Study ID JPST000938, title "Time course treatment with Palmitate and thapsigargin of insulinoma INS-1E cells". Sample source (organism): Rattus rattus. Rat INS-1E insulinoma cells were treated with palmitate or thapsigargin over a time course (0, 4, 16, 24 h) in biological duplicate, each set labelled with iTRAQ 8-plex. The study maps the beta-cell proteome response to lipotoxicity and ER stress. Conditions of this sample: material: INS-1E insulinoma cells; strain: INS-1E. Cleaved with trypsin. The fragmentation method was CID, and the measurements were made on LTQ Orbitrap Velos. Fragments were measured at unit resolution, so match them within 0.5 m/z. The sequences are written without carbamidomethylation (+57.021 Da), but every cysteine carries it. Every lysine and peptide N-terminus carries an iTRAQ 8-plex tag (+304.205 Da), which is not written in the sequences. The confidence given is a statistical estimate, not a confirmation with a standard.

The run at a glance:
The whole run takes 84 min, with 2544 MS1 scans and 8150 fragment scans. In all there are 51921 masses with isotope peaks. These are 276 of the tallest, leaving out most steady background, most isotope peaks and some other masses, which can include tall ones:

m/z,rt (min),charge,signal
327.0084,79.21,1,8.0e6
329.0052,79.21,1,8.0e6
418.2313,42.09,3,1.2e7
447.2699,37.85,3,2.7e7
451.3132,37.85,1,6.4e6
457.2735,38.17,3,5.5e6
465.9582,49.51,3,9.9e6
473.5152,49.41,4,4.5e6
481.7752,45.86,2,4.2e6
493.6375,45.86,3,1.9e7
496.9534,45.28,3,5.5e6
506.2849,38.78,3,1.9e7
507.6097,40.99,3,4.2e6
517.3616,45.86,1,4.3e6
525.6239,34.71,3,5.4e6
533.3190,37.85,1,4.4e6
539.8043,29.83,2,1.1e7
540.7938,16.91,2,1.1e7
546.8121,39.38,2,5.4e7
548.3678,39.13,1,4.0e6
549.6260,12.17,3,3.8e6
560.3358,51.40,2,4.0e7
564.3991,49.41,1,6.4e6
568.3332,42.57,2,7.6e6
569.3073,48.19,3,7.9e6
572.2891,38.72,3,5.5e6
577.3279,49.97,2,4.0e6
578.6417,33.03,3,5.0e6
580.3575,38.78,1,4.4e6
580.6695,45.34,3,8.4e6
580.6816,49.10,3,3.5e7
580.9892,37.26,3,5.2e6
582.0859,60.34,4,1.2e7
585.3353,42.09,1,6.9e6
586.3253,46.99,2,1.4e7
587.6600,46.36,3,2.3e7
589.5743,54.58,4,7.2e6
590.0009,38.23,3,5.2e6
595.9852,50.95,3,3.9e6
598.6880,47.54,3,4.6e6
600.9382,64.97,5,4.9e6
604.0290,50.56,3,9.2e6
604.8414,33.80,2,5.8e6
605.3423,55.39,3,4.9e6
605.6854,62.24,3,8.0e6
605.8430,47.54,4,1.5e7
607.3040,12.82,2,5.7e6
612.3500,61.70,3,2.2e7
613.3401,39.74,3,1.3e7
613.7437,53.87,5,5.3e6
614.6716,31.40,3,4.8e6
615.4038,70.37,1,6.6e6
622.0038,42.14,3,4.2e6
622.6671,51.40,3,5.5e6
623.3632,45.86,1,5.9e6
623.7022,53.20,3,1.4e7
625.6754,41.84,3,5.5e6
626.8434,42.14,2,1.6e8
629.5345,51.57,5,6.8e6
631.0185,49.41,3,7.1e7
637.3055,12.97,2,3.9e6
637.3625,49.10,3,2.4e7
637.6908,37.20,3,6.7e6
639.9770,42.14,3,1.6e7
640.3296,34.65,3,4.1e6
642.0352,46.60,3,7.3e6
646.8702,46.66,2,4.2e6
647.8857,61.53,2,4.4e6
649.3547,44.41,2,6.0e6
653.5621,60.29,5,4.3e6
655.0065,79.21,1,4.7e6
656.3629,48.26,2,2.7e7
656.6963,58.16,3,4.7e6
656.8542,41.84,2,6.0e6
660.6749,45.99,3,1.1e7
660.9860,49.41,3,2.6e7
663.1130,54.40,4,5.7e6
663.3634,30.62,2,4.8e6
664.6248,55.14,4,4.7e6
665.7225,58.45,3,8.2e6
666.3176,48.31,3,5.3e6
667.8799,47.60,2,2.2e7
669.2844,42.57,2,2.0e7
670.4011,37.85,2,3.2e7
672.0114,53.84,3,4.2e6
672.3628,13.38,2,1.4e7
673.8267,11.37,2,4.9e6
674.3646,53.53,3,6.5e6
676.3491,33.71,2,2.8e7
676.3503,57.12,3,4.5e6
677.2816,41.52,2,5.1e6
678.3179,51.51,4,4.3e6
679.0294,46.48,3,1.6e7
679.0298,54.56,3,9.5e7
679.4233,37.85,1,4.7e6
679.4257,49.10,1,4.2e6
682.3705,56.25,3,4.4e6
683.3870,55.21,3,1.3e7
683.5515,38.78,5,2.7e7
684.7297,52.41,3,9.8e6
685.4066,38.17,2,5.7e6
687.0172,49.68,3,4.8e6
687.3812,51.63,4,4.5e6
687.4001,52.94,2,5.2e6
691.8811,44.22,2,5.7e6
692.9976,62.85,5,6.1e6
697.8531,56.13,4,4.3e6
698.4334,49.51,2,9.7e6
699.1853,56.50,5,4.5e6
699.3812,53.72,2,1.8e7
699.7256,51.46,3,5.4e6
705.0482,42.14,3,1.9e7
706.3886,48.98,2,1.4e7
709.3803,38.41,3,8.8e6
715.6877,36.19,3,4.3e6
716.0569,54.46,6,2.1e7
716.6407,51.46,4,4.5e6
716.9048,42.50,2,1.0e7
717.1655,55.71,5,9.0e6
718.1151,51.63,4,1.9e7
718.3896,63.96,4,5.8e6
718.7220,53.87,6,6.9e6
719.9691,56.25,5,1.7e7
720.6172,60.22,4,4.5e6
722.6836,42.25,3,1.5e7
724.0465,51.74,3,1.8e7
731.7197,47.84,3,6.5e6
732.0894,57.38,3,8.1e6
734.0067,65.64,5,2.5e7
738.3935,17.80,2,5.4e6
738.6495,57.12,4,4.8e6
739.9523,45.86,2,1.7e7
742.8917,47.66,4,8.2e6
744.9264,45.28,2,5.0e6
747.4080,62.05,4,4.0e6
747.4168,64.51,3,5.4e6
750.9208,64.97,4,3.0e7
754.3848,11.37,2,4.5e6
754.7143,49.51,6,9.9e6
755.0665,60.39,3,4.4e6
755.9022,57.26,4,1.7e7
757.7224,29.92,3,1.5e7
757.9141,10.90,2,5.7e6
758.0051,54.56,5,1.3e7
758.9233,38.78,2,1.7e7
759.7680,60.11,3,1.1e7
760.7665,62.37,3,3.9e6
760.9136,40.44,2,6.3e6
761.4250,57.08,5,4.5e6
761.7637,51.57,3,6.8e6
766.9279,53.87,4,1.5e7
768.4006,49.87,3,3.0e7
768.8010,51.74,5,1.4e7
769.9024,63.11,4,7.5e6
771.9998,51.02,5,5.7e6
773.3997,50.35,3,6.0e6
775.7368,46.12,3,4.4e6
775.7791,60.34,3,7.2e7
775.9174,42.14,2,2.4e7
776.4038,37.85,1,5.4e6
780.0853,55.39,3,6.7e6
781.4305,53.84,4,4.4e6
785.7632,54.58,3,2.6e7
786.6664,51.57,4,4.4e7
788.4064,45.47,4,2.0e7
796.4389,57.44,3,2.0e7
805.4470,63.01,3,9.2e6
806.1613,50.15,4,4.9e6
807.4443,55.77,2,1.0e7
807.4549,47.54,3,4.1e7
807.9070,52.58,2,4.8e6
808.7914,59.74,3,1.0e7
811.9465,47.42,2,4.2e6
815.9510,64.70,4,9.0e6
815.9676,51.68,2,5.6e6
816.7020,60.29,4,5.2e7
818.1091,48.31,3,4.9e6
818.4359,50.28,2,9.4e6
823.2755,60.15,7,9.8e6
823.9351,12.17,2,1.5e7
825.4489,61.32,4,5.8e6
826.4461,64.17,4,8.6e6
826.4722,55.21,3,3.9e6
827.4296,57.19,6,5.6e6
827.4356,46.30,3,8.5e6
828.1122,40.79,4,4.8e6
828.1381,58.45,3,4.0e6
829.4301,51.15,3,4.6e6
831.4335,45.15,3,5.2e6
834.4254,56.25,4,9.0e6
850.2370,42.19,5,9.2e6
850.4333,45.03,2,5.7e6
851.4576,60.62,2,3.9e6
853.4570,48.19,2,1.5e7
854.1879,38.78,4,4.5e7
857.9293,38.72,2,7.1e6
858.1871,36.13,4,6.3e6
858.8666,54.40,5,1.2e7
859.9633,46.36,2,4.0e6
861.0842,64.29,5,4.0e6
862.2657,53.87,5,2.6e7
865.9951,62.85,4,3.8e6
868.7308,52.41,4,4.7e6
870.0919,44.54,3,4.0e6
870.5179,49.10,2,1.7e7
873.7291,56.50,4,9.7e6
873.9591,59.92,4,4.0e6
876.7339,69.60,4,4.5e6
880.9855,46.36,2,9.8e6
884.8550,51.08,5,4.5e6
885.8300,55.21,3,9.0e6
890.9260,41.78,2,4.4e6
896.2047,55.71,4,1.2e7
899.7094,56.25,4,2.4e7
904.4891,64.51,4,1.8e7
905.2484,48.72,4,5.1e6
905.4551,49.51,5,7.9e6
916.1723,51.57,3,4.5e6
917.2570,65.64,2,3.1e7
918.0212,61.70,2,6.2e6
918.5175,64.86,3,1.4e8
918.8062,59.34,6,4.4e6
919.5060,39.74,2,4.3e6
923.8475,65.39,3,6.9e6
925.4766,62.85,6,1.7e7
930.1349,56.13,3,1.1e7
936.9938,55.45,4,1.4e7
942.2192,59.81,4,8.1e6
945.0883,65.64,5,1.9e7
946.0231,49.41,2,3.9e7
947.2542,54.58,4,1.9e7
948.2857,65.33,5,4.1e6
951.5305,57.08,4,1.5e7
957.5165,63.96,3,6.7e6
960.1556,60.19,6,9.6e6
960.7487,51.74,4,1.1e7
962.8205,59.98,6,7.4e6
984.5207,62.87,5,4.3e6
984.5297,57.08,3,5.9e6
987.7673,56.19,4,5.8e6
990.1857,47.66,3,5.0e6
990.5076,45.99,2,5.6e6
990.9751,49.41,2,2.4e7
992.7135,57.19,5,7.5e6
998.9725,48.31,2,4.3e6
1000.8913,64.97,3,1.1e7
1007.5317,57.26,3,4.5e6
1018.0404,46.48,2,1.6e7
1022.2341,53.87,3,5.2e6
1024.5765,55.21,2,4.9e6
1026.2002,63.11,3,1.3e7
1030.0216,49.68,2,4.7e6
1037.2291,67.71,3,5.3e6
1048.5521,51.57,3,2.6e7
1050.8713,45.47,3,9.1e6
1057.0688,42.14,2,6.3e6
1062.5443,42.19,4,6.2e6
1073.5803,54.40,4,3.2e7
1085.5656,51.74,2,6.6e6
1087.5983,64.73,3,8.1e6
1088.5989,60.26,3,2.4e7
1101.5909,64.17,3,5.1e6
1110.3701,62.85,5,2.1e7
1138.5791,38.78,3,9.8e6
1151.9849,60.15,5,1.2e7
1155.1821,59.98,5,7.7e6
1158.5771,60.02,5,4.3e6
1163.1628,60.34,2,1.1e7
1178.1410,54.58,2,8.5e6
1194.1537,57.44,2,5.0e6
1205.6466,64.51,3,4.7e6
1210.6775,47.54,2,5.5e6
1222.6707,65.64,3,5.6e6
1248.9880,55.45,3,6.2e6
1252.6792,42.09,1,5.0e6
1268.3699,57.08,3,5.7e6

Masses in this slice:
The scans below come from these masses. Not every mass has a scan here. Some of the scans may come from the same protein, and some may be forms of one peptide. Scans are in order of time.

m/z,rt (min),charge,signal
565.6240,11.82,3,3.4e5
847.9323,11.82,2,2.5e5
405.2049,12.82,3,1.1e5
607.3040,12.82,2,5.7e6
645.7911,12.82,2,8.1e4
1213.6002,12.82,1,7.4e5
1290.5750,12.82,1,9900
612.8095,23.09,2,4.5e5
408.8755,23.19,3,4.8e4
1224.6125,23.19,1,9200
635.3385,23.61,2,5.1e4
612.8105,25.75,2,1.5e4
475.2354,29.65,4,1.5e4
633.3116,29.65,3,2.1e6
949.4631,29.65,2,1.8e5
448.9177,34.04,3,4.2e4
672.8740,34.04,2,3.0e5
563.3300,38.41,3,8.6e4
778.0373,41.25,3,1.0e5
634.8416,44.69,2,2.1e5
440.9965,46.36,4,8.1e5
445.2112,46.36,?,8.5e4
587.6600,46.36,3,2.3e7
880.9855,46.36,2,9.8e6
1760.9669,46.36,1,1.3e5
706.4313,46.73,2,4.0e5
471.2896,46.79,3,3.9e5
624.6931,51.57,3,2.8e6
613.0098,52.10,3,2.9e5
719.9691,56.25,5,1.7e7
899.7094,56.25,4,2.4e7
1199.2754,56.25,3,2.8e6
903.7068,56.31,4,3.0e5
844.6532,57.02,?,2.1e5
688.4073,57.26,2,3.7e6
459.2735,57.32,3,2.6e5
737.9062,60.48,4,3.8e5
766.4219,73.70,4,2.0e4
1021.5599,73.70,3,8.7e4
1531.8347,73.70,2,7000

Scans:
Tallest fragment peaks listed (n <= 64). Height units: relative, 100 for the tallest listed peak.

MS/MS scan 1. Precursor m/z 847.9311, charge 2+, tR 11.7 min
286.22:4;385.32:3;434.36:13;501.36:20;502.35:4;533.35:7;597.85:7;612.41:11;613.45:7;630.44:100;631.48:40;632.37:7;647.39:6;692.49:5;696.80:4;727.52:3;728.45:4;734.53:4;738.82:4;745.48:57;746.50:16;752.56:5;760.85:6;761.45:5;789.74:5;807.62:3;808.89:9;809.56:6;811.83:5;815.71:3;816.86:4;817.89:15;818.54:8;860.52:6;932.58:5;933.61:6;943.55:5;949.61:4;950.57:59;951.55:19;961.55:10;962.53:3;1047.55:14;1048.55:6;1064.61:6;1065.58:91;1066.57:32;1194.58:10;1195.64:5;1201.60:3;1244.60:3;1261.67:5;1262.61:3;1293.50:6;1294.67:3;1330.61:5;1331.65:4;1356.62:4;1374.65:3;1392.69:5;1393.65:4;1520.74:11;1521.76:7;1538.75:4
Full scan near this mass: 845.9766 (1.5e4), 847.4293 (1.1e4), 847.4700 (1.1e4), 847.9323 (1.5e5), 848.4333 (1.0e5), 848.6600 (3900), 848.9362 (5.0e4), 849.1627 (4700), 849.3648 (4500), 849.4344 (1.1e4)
Possible identities:
1) EGSRTDDEVVQR	high, 99%
From: Endoplasmin (Hsp90b1, Q66HD0, Rattus norvegicus)
Fragment matches:
y2-NH3	286.22
y3-NH3	385.32
b1	434.36
y4	501.36
y4 isotope	502.35
y5-H2O	612.41
y5	630.44
y5 isotope	631.48
y6-H2O	727.52
y6-NH3	728.45
b4	734.53
y6	745.48
y6 isotope	746.50
a5	807.62
b5-NH3	818.54
y7	860.52
b6-H2O	932.58
b6-NH3	933.61
y8-H2O	943.55
b6	950.57
b6 isotope	951.55
y8	961.55
y8 isotope	962.53
b7-H2O	1047.55
b7	1065.58
b7 isotope	1066.57
b8	1194.58
b8 isotope	1195.64
y11-NH3	1244.60
y11	1261.67
y11 isotope	1262.61
b10	1392.69
b10 isotope	1393.65
b11	1520.74
b11 isotope	1521.76

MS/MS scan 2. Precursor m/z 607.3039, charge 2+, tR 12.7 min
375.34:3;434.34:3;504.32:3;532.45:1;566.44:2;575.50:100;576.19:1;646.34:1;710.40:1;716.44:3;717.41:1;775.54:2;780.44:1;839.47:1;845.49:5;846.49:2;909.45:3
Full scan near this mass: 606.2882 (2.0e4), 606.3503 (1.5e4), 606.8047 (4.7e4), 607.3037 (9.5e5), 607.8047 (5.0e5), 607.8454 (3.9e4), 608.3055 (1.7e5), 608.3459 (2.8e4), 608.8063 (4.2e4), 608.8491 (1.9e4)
Possible identities:
1) EM(ox)EESIR	fairly high, 90%
From: Glucosidase 2 subunit beta (Prkcsh, F7EM53, Rattus norvegicus)
Fragment matches:
y3	375.34
b1	434.34
y4	504.32
b3	710.40
b4	839.47
b5-NH3	909.45

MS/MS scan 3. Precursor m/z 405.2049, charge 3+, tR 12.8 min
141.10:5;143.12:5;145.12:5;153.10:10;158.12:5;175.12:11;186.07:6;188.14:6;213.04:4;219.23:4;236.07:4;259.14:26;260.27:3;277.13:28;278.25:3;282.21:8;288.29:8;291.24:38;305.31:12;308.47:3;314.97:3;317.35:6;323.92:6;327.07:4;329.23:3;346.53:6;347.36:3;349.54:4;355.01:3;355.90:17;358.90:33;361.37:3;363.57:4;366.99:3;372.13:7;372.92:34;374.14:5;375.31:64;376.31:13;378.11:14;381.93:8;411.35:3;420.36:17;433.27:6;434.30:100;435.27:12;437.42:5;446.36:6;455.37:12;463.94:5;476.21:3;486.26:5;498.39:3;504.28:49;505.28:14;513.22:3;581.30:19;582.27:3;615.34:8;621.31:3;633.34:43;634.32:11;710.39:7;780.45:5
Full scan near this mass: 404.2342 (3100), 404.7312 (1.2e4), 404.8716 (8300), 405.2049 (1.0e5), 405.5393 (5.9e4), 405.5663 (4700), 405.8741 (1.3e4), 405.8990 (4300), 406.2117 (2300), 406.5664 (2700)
Same neutral mass as scan 2, at another charge and at about the same time. The peaks in common include that scan's b1, b3, y3 and y4.
Possible identities:
1) EM(ox)EESIR	high, 99%
From: Glucosidase 2 subunit beta (Prkcsh, F7EM53, Rattus norvegicus)
Fragment matches:
y1-NH3	158.12
y1	175.12
y2	288.29
b2++	291.24
y5++	317.35
b3++	355.90
y3	375.31
y3 isotope	376.31
b4++	420.36
b1	434.30
b1 isotope	435.27
y4	504.28
y4 isotope	505.28
b2	581.30
b2 isotope	582.27
y5-H2O	615.34
y5	633.34
y5 isotope	634.32
b3	710.39
y6	780.45

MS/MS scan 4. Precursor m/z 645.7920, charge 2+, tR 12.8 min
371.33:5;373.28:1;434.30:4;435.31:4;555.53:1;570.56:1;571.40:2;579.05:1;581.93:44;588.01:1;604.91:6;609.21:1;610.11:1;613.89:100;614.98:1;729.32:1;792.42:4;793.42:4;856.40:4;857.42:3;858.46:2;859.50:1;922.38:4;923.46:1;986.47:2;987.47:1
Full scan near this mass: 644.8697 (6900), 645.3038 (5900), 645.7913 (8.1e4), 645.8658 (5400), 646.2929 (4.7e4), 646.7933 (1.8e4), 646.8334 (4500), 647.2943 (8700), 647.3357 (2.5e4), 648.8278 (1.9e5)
Possible identities:
1) ECM(ox)DM(ox)LR	fairly high, 90%
From: Glutaminase kidney isoform, mitochondrial (Gls, P13264, Rattus norvegicus)
Fragment matches:
b1	434.30
b4	856.40
b5-NH3	986.47
b5-NH3 isotope	987.47

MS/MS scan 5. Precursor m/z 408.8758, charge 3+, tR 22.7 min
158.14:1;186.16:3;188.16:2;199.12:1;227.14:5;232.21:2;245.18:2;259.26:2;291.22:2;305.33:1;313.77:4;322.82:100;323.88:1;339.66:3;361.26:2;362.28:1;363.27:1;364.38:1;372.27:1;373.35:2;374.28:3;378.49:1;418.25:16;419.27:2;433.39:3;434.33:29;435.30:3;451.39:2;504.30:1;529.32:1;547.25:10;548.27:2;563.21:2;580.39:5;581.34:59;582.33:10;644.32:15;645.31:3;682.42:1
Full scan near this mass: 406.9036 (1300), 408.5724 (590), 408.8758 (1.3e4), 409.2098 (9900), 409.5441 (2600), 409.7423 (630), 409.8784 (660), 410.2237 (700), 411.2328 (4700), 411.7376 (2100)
Possible identities:
1) EFPEGEGR	high, 99%
From: Interferon-induced, double-stranded RNA-activated protein kinase (Eif2ak2, Q63184, Rattus norvegicus)
Fragment matches:
y2	232.21
y6-H2O++	313.77
y6++	322.82
y4	418.25
y4 isotope	419.27
b1	434.33
b1 isotope	435.30
y5	547.25
y5 isotope	548.27
b2	581.34
b2 isotope	582.33
y6	644.32
y6 isotope	645.31

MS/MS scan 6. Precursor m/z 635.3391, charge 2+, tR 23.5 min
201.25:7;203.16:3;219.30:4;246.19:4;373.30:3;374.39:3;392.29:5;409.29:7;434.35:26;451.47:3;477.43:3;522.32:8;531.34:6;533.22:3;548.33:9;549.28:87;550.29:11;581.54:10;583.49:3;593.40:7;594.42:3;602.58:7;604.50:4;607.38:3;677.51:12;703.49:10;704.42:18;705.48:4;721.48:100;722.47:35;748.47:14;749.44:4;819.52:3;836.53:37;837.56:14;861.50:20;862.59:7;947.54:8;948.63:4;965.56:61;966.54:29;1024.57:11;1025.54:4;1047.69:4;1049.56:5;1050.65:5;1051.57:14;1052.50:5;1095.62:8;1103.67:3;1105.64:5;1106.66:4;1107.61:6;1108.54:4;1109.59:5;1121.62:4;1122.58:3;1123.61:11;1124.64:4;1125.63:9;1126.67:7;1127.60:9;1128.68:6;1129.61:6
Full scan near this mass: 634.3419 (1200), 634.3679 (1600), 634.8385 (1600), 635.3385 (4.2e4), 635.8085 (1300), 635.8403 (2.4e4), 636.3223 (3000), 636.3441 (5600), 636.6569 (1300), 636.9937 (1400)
Possible identities:
1) EDQALYAR	high, 99%
From: 5-hydroxymethyl-dUMP N-hydrolase (Dnph1, O35820, Rattus norvegicus)
Fragment matches:
y2	246.19
y3-NH3	392.29
y3	409.29
b1	434.35
y4	522.32
b2-H2O	531.34
b2	549.28
b2 isotope	550.29
y5	593.40
y5 isotope	594.42
b3	677.51
y6-H2O	703.49
y6-NH3	704.42
y6-NH3 isotope	705.48
y6	721.48
y6 isotope	722.47
b4	748.47
b4 isotope	749.44
y7-NH3	819.52
y7	836.53
y7 isotope	837.56
b5	861.50
b5 isotope	862.59
b6	1024.57
b6 isotope	1025.54
b7	1095.62

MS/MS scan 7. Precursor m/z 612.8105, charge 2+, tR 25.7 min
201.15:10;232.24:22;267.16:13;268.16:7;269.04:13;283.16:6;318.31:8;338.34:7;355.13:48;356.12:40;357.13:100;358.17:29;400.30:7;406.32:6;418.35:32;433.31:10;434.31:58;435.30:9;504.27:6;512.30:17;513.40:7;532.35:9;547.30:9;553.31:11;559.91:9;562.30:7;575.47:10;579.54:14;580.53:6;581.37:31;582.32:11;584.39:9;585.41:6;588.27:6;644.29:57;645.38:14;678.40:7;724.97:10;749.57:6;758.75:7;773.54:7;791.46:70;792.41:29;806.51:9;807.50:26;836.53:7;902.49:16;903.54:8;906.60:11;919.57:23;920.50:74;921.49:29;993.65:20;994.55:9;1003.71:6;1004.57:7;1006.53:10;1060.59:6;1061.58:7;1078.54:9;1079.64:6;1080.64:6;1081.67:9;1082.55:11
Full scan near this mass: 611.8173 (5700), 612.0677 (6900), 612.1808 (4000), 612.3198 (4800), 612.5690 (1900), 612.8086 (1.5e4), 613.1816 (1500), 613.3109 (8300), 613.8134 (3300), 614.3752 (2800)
Same neutral mass as scan 5, at another charge, but 3 min later. Recurring here: that scan's b1, b2, y2, y4, y5 and y6.
Possible identities:
1) EFPEGEGR	high, 98%
From: Interferon-induced, double-stranded RNA-activated protein kinase (Eif2ak2, Q63184, Rattus norvegicus)
Fragment matches:
y2	232.24
y4-H2O	400.30
a1	406.32
y4	418.35
b1	434.31
b1 isotope	435.30
y5	547.30
a2	553.31
b2	581.37
b2 isotope	582.32
y6	644.29
y6 isotope	645.38
b3	678.40
y7-H2O	773.54
y7	791.46
y7 isotope	792.41
b4	807.50
a5	836.53
b6	993.65
b6 isotope	994.55

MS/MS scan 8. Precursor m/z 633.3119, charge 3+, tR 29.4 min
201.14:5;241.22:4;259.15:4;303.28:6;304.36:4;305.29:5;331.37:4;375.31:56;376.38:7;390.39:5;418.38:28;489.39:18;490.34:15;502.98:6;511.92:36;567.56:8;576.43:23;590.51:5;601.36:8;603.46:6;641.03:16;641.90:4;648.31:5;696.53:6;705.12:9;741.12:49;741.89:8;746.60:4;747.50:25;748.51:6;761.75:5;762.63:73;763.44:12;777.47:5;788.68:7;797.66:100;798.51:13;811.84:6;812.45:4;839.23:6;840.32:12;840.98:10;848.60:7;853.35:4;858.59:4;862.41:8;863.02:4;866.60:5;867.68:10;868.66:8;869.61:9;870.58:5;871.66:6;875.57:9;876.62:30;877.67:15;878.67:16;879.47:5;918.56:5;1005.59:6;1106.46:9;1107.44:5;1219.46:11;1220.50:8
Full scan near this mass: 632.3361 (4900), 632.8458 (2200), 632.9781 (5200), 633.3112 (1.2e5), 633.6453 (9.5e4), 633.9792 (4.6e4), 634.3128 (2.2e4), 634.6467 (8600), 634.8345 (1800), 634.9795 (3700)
Possible identities:
1) LAEEESCREDVTR	high, 99%
From: Golgi apparatus protein 1 (Glg1, Q62638, Rattus norvegicus)
Fragment matches:
y3	375.31
y3 isotope	376.38
a1	390.39
b1	418.38
b2	489.39
y4	490.34
y8++	511.92
y9-H2O++	567.56
y9++	576.43
a3	590.51
y5-H2O	601.36
y10++	641.03
b9++	705.12
y12++	741.12
b4	747.50
b4 isotope	748.51
b10++	762.63
b5-H2O	858.59
b12++	862.41
b5	876.62
b5 isotope	877.67

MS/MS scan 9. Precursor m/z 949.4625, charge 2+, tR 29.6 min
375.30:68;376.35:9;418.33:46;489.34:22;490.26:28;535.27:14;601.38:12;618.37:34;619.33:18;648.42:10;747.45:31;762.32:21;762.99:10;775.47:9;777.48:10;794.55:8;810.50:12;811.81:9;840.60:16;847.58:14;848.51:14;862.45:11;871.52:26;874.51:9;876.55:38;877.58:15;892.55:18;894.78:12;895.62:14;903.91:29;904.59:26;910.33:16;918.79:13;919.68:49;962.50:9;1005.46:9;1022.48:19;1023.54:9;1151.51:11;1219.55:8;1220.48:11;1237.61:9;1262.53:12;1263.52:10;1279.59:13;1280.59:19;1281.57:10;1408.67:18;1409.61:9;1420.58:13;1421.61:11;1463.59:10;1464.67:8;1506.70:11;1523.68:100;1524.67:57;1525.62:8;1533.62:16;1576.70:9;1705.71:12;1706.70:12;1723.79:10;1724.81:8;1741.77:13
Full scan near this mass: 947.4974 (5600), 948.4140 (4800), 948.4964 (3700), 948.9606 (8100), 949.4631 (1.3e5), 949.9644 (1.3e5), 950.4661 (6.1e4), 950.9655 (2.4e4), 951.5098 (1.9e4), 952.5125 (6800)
The same neutral mass as scan 8, in a different charge state and at about the same time. Recurring here: that scan's b1, b2, b4, b5, b10++, b12++, y3 and y4.
Possible identities:
1) LAEEESCREDVTR	high, 99%
From: Golgi apparatus protein 1 (Glg1, Q62638, Rattus norvegicus)
Fragment matches:
y3	375.30
y3 isotope	376.35
b1	418.33
b2	489.34
y4	490.26
y5-H2O or b3-NH3	601.38
b3	618.37
y5	619.33
b4	747.45
b10++	762.32
y6	775.47
a5	848.51
b12++	862.45
b5	876.55
b5 isotope	877.58
y8-NH3	1005.46
y8	1022.48
y8 isotope	1023.54
y9	1151.51
y10-H2O or b8-NH3	1262.53
b8	1279.59
y10	1280.59
y10 isotope	1281.57
b9	1408.67
y11	1409.61
y12-NH3	1463.59
y12-NH3 isotope	1464.67
b10-NH3	1506.70
b10	1523.68
b10 isotope	1524.67
b12	1723.79
b12 isotope	1724.81

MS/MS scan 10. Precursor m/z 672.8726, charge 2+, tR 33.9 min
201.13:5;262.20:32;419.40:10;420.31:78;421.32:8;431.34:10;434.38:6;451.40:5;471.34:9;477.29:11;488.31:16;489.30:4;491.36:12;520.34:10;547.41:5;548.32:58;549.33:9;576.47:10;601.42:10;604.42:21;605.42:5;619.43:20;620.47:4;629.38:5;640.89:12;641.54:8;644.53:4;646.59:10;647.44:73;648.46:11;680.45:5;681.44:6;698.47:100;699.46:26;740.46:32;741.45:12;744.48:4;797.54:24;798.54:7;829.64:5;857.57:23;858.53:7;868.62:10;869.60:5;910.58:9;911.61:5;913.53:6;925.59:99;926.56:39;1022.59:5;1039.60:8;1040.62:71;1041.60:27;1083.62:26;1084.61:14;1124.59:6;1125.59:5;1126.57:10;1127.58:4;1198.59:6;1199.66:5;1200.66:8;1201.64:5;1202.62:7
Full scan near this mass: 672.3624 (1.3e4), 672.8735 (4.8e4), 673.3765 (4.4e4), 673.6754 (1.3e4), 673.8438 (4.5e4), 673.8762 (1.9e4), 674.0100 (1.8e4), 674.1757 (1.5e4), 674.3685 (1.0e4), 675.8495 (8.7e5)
Possible identities:
1) DGAVPLPESR	high, 99%
From: BTB/POZ domain-containing adapter for CUL3-mediated RhoA degradation protein 3 (Kctd10, Q7TPL3, Rattus norvegicus)
Fragment matches:
y2	262.20
b1	420.31
b1 isotope	421.32
y4-NH3	471.34
b2	477.29
y4	488.31
y4 isotope	489.30
a3	520.34
b3	548.32
b3 isotope	549.33
y5	601.42
a4	619.43
b4-H2O	629.38
b4	647.44
b4 isotope	648.46
y6-H2O	680.45
y6-NH3	681.44
y6	698.47
y6 isotope	699.46
b5	744.48
y7	797.54
y7 isotope	798.54
a6	829.64
b6	857.57
b6 isotope	858.53
y8	868.62
y8 isotope	869.60
y9	925.59
y9 isotope	926.56
b8	1083.62
b8 isotope	1084.61

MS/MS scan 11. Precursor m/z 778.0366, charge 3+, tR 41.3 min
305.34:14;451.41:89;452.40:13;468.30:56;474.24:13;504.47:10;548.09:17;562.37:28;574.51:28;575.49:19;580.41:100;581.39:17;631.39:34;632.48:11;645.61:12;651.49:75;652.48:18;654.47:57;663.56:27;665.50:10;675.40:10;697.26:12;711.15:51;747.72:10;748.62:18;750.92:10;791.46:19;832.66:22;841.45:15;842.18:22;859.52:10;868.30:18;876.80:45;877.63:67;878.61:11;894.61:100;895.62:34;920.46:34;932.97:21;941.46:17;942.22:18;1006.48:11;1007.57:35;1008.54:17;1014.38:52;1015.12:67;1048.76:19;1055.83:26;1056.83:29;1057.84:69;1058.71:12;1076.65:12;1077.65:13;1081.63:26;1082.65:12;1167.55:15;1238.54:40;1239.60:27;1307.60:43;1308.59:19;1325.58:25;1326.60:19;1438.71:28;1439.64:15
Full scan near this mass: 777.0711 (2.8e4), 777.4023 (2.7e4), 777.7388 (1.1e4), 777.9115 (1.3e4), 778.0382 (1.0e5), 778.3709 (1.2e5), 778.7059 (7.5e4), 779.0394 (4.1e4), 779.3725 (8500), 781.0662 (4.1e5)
Possible identities:
1) YYCESCASLQDAEK	high, 99%
From: ubiquitinyl hydrolase 1 (Usp35, F1M8S4, Rattus norvegicus)
Fragment matches:
y1	451.41
y1 isotope	452.40
b1	468.30
y6++ or b5++	504.47
y7++	548.09
y2-H2O	562.37
y8-H2O++	574.51
y2	580.41
y2 isotope	581.39
b2	631.39
b2 isotope	632.48
y3	651.49
y3 isotope	652.48
b8-H2O++ or y9-H2O++	654.47
y9++ or b8++	663.56
b9-H2O++	711.15
b3	791.46
b11++	841.45
b12++	876.80
y5	894.61
y5 isotope	895.62
b4	920.46
b13++	941.46
y6 or b5	1007.57
y7-H2O	1076.65
y7-NH3	1077.65
b6	1167.55
b7	1238.54
b7 isotope	1239.60
b8-H2O	1307.60
b8-H2O isotope	1308.59
b8	1325.58
b8 isotope	1326.60
b9	1438.71
b9 isotope	1439.64

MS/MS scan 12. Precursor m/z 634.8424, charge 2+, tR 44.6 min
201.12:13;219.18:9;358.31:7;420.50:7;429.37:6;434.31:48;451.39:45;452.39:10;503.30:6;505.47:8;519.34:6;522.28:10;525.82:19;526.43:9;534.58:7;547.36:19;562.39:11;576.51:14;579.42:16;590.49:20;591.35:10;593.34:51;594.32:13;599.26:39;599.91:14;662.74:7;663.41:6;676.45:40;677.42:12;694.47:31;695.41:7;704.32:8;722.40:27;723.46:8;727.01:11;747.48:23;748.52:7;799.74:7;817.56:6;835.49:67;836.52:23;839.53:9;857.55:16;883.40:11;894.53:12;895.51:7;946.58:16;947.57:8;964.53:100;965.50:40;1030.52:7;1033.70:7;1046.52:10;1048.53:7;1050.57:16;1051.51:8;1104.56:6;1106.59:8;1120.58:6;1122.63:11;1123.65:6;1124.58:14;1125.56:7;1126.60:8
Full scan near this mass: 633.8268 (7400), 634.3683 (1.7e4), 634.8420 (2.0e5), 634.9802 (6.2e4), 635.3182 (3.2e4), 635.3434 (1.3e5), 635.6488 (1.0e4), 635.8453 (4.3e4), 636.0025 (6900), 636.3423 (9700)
Possible identities:
1) ELEAFAER	high, 99%
From: POU domain, class 4, transcription factor 1 (Pou4f1, P20266, Rattus norvegicus) (or a close relative)
Fragment matches:
y3-NH3	358.31
b1	434.31
a2	519.34
y4	522.28
b2	547.36
y5	593.34
y5 isotope	594.32
b3	676.45
b3 isotope	677.42
y6-H2O	704.32
y6	722.40
y6 isotope	723.46
b4	747.48
b4 isotope	748.52
y7-H2O	817.56
y7	835.49
y7 isotope	836.52
b5	894.53
b5 isotope	895.51

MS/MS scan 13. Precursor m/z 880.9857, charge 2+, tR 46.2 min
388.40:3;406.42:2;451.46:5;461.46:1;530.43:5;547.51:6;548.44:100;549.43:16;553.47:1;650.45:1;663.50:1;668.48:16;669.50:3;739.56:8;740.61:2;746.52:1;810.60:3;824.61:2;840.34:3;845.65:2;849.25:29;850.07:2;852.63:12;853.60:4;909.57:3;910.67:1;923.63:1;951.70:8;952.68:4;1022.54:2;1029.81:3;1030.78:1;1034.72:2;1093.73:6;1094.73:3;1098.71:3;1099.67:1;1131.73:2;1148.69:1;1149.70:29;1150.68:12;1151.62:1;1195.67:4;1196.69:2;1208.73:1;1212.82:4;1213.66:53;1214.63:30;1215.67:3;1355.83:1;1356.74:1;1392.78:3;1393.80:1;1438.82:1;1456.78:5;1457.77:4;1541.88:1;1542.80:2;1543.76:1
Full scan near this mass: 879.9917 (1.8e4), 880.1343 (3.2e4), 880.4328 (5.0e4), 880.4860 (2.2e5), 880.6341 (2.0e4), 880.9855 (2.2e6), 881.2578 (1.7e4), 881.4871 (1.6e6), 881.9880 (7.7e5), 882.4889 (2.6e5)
Possible identities:
1) TFDAIVM(ox)DPK	high, 99%
From: Protein disulfide-isomerase A4 (Pdia4, P38659, Rattus norvegicus)
Fragment matches:
b1	406.42
y1	451.46
y2-H2O	530.43
y7++	547.51
y2	548.44
y2 isotope	549.43
b2	553.47
y3	663.50
b3	668.48
b3 isotope	669.50
b4	739.56
b4 isotope	740.61
y4	810.60
b5	852.63
b5 isotope	853.60
y5	909.57
y5 isotope	910.67
b6	951.70
b6 isotope	952.68
y7	1093.73
y7 isotope	1094.73
b7	1098.71
b7 isotope	1099.67
b8-H2O	1195.67
b8-H2O isotope	1196.69
b8	1213.66
b8 isotope	1214.63

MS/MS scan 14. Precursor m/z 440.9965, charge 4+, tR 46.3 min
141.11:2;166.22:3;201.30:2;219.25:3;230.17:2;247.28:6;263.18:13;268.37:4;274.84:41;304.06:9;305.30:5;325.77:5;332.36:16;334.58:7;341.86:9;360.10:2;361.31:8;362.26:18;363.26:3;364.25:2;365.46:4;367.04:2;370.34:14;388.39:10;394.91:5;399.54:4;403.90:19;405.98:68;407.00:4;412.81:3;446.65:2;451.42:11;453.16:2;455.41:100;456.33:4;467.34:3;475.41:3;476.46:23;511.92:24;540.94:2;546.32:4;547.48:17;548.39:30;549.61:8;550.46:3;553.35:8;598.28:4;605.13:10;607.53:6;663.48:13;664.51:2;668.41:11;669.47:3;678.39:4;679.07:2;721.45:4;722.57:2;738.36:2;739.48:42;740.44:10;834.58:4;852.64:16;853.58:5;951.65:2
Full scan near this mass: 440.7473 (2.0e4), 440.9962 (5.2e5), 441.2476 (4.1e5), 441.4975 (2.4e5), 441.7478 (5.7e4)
Same neutral mass as scan 13, in a different charge state and at about the same time. Shared peaks include scan 13's b3, b4, b5, b6, y1, y2, y3 and y7++.
Possible identities:
1) TFDAIVM(ox)DPK	high, 99%
From: Protein disulfide-isomerase A4 (Pdia4, P38659, Rattus norvegicus)
Fragment matches:
y2++	274.84
y3++	332.36
b4++	370.34
y4++	405.98
y1	451.42
y5++	455.41
b6-H2O++	467.34
b6++	476.46
y6++	511.92
b7-H2O++	540.94
y7++	547.48
y2	548.39
b2	553.35
y8++	605.13
b8++	607.53
y3	663.48
y3 isotope	664.51
b3	668.41
y9++	678.39
b4-H2O	721.45
b4-H2O isotope	722.57
b4	739.48
b4 isotope	740.44
b5-H2O	834.58
b5	852.64
b5 isotope	853.58
b6	951.65

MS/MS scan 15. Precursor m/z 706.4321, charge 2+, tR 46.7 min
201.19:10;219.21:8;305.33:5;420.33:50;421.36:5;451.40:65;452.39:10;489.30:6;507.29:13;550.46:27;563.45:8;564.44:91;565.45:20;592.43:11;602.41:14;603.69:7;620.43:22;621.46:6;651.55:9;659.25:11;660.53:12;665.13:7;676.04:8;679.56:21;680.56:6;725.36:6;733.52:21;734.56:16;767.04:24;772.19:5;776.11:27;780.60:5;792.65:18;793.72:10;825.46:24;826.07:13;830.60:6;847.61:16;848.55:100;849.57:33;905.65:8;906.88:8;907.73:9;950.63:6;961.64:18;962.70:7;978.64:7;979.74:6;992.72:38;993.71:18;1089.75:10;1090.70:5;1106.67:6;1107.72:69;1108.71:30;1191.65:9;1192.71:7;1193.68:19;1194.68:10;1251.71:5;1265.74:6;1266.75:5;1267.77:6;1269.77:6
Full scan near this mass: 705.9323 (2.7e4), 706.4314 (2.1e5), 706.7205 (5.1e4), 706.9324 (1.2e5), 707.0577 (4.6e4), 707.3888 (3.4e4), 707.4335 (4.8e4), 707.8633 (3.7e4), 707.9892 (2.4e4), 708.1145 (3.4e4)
Possible identities:
1) DSILDIK	low, 45%
2) DSLIDLK	low, 45%
3) DSLLDIK	very low, 10%
Mass alone cannot separate the I and L versions.
From: THO complex subunit 2 (Thoc2, A0A0G2K8V3, Rattus norvegicus)
Fragment matches (first sequence):
b1	420.33
b1 isotope	421.36
y1	451.40
y1 isotope	452.39
b2-H2O	489.30
b2	507.29
y2	564.44
y2 isotope	565.45
a3	592.43
b3-H2O	602.41
b3	620.43
b3 isotope	621.46
y3	679.56
y3 isotope	680.56
b4	733.52
y4	792.65
y4 isotope	793.72
b5-H2O	830.60
b5	848.55
b5 isotope	849.57
y5	905.65
b6	961.64
b6 isotope	962.70
y6	992.72
y6 isotope	993.71

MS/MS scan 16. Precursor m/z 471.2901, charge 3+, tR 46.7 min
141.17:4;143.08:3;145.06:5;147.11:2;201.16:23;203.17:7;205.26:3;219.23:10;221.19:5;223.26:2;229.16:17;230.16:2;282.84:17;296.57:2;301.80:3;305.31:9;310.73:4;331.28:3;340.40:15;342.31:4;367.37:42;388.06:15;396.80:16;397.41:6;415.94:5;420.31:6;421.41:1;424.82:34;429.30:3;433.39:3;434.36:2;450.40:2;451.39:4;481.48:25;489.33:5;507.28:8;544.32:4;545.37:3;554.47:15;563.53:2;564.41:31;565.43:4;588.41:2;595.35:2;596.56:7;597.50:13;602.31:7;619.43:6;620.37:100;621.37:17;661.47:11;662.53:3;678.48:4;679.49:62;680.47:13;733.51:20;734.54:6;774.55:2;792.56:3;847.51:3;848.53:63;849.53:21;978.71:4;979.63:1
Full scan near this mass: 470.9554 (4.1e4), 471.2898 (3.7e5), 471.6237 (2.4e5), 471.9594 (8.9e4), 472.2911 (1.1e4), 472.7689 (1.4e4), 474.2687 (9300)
Possible identities:
1) DSILDIK	low, 45%
2) DSLIDLK	low, 45%
3) DSLLDIK	very low, 10%
Mass alone cannot separate the I and L versions.
From: THO complex subunit 2 (Thoc2, A0A0G2K8V3, Rattus norvegicus)
Fragment matches (first sequence):
y2++	282.84
y3++	340.40
b4++	367.37
y4++	396.80
b1	420.31
b1 isotope	421.41
b5++	424.82
y1-H2O	433.39
y1	451.39
b6++	481.48
b2-H2O	489.33
b2	507.28
y2	564.41
y2 isotope	565.43
b3-H2O	602.31
b3	620.37
b3 isotope	621.37
y3-H2O	661.47
y3	679.49
y3 isotope	680.47
b4	733.51
b4 isotope	734.54
y4-H2O	774.55
y4	792.56
b5	848.53
b5 isotope	849.53

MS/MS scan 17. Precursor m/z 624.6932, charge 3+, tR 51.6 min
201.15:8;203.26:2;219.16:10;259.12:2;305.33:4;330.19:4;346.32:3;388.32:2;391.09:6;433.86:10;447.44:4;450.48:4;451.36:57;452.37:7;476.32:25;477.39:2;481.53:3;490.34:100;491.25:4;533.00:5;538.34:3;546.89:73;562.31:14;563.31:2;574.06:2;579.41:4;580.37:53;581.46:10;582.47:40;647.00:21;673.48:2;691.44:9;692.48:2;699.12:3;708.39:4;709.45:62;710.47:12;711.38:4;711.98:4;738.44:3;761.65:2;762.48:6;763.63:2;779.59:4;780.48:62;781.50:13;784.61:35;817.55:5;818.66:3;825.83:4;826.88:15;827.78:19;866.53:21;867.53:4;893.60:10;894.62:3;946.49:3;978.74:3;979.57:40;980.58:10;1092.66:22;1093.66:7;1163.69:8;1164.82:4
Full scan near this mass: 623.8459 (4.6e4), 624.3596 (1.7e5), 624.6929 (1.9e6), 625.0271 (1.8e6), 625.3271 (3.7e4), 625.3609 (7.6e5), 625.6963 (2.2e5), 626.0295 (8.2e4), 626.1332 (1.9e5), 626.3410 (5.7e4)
Possible identities:
1) FTPESLAIEEK	medium, 70%
Fragment matches:
b5++	433.86
y5++	447.44
y1	451.36
b6++	490.34
y2-H2O	562.31
y2-H2O isotope	563.31
y2	580.37
y2 isotope	581.46
b8++	582.47
b9++	647.00
y3-H2O	691.44
y3	709.45
y3 isotope	710.47
b4	779.59
b5	866.53
b5 isotope	867.53
y5	893.60
y5 isotope	894.62
b6	979.57
b6 isotope	980.58
b8	1163.69
b8 isotope	1164.82

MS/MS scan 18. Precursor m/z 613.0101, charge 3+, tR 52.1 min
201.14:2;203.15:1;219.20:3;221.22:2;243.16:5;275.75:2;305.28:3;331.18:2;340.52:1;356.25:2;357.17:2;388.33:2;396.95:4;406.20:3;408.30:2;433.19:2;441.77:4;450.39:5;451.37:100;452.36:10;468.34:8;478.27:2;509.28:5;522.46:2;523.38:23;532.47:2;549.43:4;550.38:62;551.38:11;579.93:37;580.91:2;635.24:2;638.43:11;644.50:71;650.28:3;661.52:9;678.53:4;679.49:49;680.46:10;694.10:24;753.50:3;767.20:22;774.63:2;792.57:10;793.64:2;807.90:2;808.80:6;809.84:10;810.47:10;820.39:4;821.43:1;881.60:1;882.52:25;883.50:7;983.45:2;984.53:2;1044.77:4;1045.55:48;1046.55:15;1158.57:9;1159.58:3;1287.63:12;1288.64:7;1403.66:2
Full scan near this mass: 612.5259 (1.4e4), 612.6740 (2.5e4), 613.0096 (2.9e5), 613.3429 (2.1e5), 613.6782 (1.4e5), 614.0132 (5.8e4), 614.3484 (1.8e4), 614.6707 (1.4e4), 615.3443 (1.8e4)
Possible identities:
1) YGIDEYLEVK	high, 99%
From: Succinate-semialdehyde dehydrogenase, mitochondrial (Aldh5a1, P51650, Rattus norvegicus)
Fragment matches:
y4++	396.95
b5++	441.77
y1	451.37
y1 isotope	452.36
b1	468.34
b6++	523.38
y2	550.38
y2 isotope	551.38
b7++	579.93
b3	638.43
b8++	644.50
y3-H2O	661.52
y3	679.49
y3 isotope	680.46
b9++	694.10
b4	753.50
y4	792.57
y4 isotope	793.64
b5	882.52
b5 isotope	883.50
b6	1045.55
b6 isotope	1046.55
b7	1158.57
b7 isotope	1159.58
b8	1287.63
b8 isotope	1288.64

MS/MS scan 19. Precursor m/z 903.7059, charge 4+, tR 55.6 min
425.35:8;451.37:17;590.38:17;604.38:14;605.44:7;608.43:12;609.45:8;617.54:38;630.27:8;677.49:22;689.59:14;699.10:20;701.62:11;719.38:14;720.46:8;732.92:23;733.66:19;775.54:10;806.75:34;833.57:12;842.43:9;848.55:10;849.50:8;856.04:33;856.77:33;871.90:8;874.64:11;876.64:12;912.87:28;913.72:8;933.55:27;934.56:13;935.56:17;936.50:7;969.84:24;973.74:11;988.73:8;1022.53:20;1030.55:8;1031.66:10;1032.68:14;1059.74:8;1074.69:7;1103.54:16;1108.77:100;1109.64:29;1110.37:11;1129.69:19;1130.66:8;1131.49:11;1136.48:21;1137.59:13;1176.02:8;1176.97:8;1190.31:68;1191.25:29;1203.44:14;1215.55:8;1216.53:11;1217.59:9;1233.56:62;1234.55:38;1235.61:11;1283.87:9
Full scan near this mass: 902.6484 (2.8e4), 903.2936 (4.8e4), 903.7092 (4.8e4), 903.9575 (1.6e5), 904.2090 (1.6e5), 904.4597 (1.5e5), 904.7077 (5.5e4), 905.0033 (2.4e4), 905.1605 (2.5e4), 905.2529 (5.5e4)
Possible identities:
1) GLDVEDVKFVINYDYPNSSEDYIH(ox)R	medium, 65%
From: Probable ATP-dependent RNA helicase DDX5 (Ddx5, A0A8I6G4Y3, Rattus norvegicus), if the peptide is right
Fragment matches:
b3	590.38
y4	604.38
y4 isotope	605.44
y10++	617.54
b4	689.59
y11++	699.10
y5	719.38
y5 isotope	720.46
b8++	732.92
b9++	806.75
y6	848.55
b10++	856.04
b11++	912.87
b6	933.55
b6 isotope	934.56
y7	935.56
y7 isotope	936.50
b12++	969.84
y8	1022.53
b7	1032.68
y17++	1074.69
b14++	1108.77
y9	1136.48
y9 isotope	1137.59
b15++	1190.31
y10-H2O	1215.55
y10-NH3	1216.53
y10-NH3 isotope	1217.59
y10	1233.56
y10 isotope	1234.55

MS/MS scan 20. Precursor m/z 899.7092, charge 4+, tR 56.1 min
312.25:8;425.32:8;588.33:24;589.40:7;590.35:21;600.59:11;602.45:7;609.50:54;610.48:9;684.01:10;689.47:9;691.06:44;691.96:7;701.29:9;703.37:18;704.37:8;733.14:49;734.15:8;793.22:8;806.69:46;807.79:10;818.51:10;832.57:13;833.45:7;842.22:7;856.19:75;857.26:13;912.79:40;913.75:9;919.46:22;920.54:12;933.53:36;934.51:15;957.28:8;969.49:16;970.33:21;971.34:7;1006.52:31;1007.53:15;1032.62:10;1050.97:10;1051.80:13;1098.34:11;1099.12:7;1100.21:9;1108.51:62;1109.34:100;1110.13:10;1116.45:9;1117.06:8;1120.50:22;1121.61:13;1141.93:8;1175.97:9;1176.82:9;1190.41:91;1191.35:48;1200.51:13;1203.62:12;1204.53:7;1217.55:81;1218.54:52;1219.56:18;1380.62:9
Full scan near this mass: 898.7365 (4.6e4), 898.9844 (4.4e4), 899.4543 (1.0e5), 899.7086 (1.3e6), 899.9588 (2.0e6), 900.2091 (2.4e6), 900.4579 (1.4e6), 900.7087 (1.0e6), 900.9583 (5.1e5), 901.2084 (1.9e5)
Possible identities:
1) GLDVEDVKFVINYDYPNSSEDYIHR	high, 99%
From: Probable ATP-dependent RNA helicase DDX5 (Ddx5, A0A8I6G4Y3, Rattus norvegicus)
Fragment matches:
y2	312.25
y3	425.32
y4	588.33
y4 isotope	589.40
b3	590.35
y10++	609.50
b4	689.47
y11++	691.06
y5	703.37
y5 isotope	704.37
b8++	733.14
b9++	806.69
b5	818.51
b10++	856.19
b11++	912.79
y7	919.46
y7 isotope	920.54
b6	933.53
b6 isotope	934.51
b12++	969.49
y8	1006.52
y8 isotope	1007.53
b7	1032.62
b13++	1050.97
b14++	1108.51
y9	1120.50
y9 isotope	1121.61
b15++	1190.41
y10-NH3	1200.51
y10	1217.55
y10 isotope	1218.54
y11	1380.62

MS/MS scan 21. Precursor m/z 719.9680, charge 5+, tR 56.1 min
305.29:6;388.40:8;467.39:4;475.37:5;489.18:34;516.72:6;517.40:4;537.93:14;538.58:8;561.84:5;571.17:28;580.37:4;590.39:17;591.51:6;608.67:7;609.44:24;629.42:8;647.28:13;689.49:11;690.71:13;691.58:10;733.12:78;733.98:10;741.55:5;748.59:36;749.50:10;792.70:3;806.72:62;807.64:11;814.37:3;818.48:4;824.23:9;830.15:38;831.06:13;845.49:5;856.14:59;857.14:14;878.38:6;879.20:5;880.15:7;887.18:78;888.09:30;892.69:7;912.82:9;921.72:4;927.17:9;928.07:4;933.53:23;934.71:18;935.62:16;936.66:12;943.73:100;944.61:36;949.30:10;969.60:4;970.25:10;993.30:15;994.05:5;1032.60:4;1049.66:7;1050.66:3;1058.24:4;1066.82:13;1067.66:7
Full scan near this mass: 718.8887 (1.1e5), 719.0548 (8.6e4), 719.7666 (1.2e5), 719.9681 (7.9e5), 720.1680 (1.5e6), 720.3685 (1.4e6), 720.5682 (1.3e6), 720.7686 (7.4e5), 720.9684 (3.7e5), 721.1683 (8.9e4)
The same neutral mass as scan 20, at another charge and at about the same time. The peaks in common include that scan's b6, b7, b8++, b9++, b10++, b11++, b12++ and y10++.
Possible identities:
1) GLDVEDVKFVINYDYPNSSEDYIHR	high, 99%
From: Probable ATP-dependent RNA helicase DDX5 (Ddx5, A0A8I6G4Y3, Rattus norvegicus)
Fragment matches:
b2	475.37
b3	590.39
b3 isotope	591.51
y10++	609.44
b4	689.49
b8++	733.12
y12++	748.59
b9++	806.72
y6-H2O	814.37
b5	818.48
y13++	830.15
b10++	856.14
y14++	887.18
b11++	912.82
y20+++	927.17
b6	933.53
y15++	943.73
b12++	969.60
y16++	993.30
b7	1032.60
y17++	1066.82

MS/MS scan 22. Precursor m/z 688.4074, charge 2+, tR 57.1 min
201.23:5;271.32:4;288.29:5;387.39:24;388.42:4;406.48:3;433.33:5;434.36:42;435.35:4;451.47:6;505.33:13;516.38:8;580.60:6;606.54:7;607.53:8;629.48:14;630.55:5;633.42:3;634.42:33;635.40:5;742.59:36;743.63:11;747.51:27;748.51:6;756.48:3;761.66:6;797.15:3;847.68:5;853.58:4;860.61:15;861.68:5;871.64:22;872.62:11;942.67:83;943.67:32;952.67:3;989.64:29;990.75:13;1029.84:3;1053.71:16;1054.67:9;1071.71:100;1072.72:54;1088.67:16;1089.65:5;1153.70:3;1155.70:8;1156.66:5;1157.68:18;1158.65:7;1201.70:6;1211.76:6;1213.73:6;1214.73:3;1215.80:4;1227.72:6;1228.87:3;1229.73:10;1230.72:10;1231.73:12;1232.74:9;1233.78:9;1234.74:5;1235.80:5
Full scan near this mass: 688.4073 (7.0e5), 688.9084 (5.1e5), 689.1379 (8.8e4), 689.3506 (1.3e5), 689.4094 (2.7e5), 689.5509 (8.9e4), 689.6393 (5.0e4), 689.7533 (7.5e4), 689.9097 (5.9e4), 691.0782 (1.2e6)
Possible identities:
1) EAEILEVLR	high, 99%
From: Oxygen-dependent coproporphyrinogen-III oxidase, mitochondrial (Cpox, Q3B7D0, Rattus norvegicus)
Fragment matches:
y2-NH3	271.32
y2	288.29
y3	387.39
y3 isotope	388.42
a1	406.48
b1	434.36
b1 isotope	435.35
b2	505.33
y4	516.38
a3	606.54
y5	629.48
y5 isotope	630.55
b3	634.42
b3 isotope	635.40
y6	742.59
y6 isotope	743.63
b4	747.51
b4 isotope	748.51
y7-H2O	853.58
b5	860.61
b5 isotope	861.68
y7	871.64
y7 isotope	872.62
y8	942.67
y8 isotope	943.67
b6	989.64
b6 isotope	990.75
b7	1088.67
b7 isotope	1089.65
b8	1201.70

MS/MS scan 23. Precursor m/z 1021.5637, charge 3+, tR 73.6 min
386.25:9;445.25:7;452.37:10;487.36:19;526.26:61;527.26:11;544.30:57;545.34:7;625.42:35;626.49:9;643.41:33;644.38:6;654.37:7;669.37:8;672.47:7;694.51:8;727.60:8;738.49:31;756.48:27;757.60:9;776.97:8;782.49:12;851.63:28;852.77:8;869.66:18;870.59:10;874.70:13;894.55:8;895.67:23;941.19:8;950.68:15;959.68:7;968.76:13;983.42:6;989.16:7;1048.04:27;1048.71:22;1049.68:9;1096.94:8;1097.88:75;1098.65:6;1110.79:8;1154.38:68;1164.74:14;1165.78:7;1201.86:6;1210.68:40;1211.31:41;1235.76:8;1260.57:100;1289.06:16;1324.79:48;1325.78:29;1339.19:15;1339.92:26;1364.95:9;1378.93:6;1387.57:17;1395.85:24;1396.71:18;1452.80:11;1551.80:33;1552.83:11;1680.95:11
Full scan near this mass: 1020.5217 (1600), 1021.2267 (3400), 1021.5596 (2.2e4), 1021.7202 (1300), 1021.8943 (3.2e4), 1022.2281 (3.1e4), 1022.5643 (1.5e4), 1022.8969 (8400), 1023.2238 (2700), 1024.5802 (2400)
Possible identities:
1) SNYLLNTTIAGVEEADVVLLVGTNPR	high, 99%
From: NADH-ubiquinone oxidoreductase 75 kDa subunit, mitochondrial (Ndufs1, Q66HF1, Rattus norvegicus)
Fragment matches:
y3	386.25
y4	487.36
y5	544.30
y5 isotope	545.34
y6-H2O	625.42
y6-H2O isotope	626.49
y6	643.41
y6 isotope	644.38
b3	669.37
y7-H2O	738.49
y7	756.48
y7 isotope	757.60
b4	782.49
y8-H2O	851.63
y8-H2O isotope	852.77
y8	869.66
y8 isotope	870.59
b5	895.67
b15++	941.19
y9-H2O	950.68
y9 or y19-NH3++	968.76
b17++	1048.04
b18++	1097.88
b7	1110.79
b19++	1154.38
y11-H2O	1164.74
b20-H2O++	1201.86
b20++	1210.68
y12-H2O	1235.76
b21++	1260.57
b22++	1289.06
b9	1324.79
b9 isotope	1325.78
b23++	1339.19
b10-NH3	1378.93
b24-H2O++	1387.57
b10	1395.85
b10 isotope	1396.71
b11	1452.80
b12	1551.80
b12 isotope	1552.83
b13	1680.95

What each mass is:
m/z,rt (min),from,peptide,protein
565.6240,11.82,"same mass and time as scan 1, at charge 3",EGSRTDDEVVQR,Hsp90b1
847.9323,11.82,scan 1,EGSRTDDEVVQR,Hsp90b1
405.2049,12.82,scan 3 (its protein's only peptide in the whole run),EM(ox)EESIR,Prkcsh (rests on one peptide)
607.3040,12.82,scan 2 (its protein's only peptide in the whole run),EM(ox)EESIR,Prkcsh (rests on one peptide)
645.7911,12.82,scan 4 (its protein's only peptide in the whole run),ECM(ox)DM(ox)LR,Gls (rests on one peptide)
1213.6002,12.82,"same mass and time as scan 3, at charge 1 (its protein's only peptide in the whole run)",EM(ox)EESIR,Prkcsh (rests on one peptide)
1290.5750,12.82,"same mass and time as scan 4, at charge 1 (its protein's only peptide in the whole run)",ECM(ox)DM(ox)LR,Gls (rests on one peptide)
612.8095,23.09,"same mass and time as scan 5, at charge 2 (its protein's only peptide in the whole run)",EFPEGEGR,Eif2ak2 (rests on one peptide)
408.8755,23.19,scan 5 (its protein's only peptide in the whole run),EFPEGEGR,Eif2ak2 (rests on one peptide)
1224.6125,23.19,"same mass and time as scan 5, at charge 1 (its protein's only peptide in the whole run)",EFPEGEGR,Eif2ak2 (rests on one peptide)
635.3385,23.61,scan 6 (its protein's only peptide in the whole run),EDQALYAR,Dnph1 (rests on one peptide)
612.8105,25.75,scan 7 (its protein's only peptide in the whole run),EFPEGEGR,Eif2ak2 (rests on one peptide)
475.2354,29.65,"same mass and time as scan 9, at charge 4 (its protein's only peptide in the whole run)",LAEEESCREDVTR,Glg1 (rests on one peptide)
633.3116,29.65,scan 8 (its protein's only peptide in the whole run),LAEEESCREDVTR,Glg1 (rests on one peptide)
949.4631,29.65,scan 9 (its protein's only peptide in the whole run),LAEEESCREDVTR,Glg1 (rests on one peptide)
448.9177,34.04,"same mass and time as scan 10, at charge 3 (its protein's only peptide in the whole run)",DGAVPLPESR,Kctd10 (rests on one peptide)
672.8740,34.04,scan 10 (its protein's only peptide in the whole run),DGAVPLPESR,Kctd10 (rests on one peptide)
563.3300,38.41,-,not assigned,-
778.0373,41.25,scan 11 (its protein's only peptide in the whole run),YYCESCASLQDAEK,Usp35 (rests on one peptide)
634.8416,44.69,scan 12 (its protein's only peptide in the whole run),ELEAFAER,Pou4f1 (or a close relative) (rests on one peptide)
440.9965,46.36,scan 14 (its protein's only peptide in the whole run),TFDAIVM(ox)DPK,Pdia4 (rests on one peptide)
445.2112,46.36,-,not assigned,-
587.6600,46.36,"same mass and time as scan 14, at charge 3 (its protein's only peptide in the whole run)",TFDAIVM(ox)DPK,Pdia4 (rests on one peptide)
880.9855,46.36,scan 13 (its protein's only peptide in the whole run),TFDAIVM(ox)DPK,Pdia4 (rests on one peptide)
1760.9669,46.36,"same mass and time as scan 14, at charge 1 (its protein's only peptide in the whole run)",TFDAIVM(ox)DPK,Pdia4 (rests on one peptide)
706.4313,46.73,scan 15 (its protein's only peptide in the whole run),DSILDIK (I or L uncertain),Thoc2 (rests on one peptide)
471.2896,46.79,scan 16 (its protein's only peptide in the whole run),DSILDIK (I or L uncertain),Thoc2 (rests on one peptide)
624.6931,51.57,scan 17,FTPESLAIEEK (uncertain),-
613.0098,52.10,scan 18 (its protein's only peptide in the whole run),YGIDEYLEVK,Aldh5a1 (rests on one peptide)
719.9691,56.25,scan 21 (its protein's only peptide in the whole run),GLDVEDVKFVINYDYPNSSEDYIHR,Ddx5 (rests on one peptide)
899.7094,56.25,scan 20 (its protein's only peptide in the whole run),GLDVEDVKFVINYDYPNSSEDYIHR,Ddx5 (rests on one peptide)
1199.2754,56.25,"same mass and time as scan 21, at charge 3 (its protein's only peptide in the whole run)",GLDVEDVKFVINYDYPNSSEDYIHR,Ddx5 (rests on one peptide)
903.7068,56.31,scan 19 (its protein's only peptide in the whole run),GLDVEDVKFVINYDYPNSSEDYIH(ox)R (uncertain),"Ddx5, if the peptide is right (rests on one peptide)"
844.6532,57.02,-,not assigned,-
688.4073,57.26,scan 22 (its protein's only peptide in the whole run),EAEILEVLR,Cpox (rests on one peptide)
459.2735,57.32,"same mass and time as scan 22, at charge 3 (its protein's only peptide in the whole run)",EAEILEVLR,Cpox (rests on one peptide)
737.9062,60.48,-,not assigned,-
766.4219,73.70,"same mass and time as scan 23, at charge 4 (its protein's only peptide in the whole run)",SNYLLNTTIAGVEEADVVLLVGTNPR,Ndufs1 (rests on one peptide)
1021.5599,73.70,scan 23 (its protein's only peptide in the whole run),SNYLLNTTIAGVEEADVVLLVGTNPR,Ndufs1 (rests on one peptide)
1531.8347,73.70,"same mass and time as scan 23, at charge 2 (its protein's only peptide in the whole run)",SNYLLNTTIAGVEEADVVLLVGTNPR,Ndufs1 (rests on one peptide)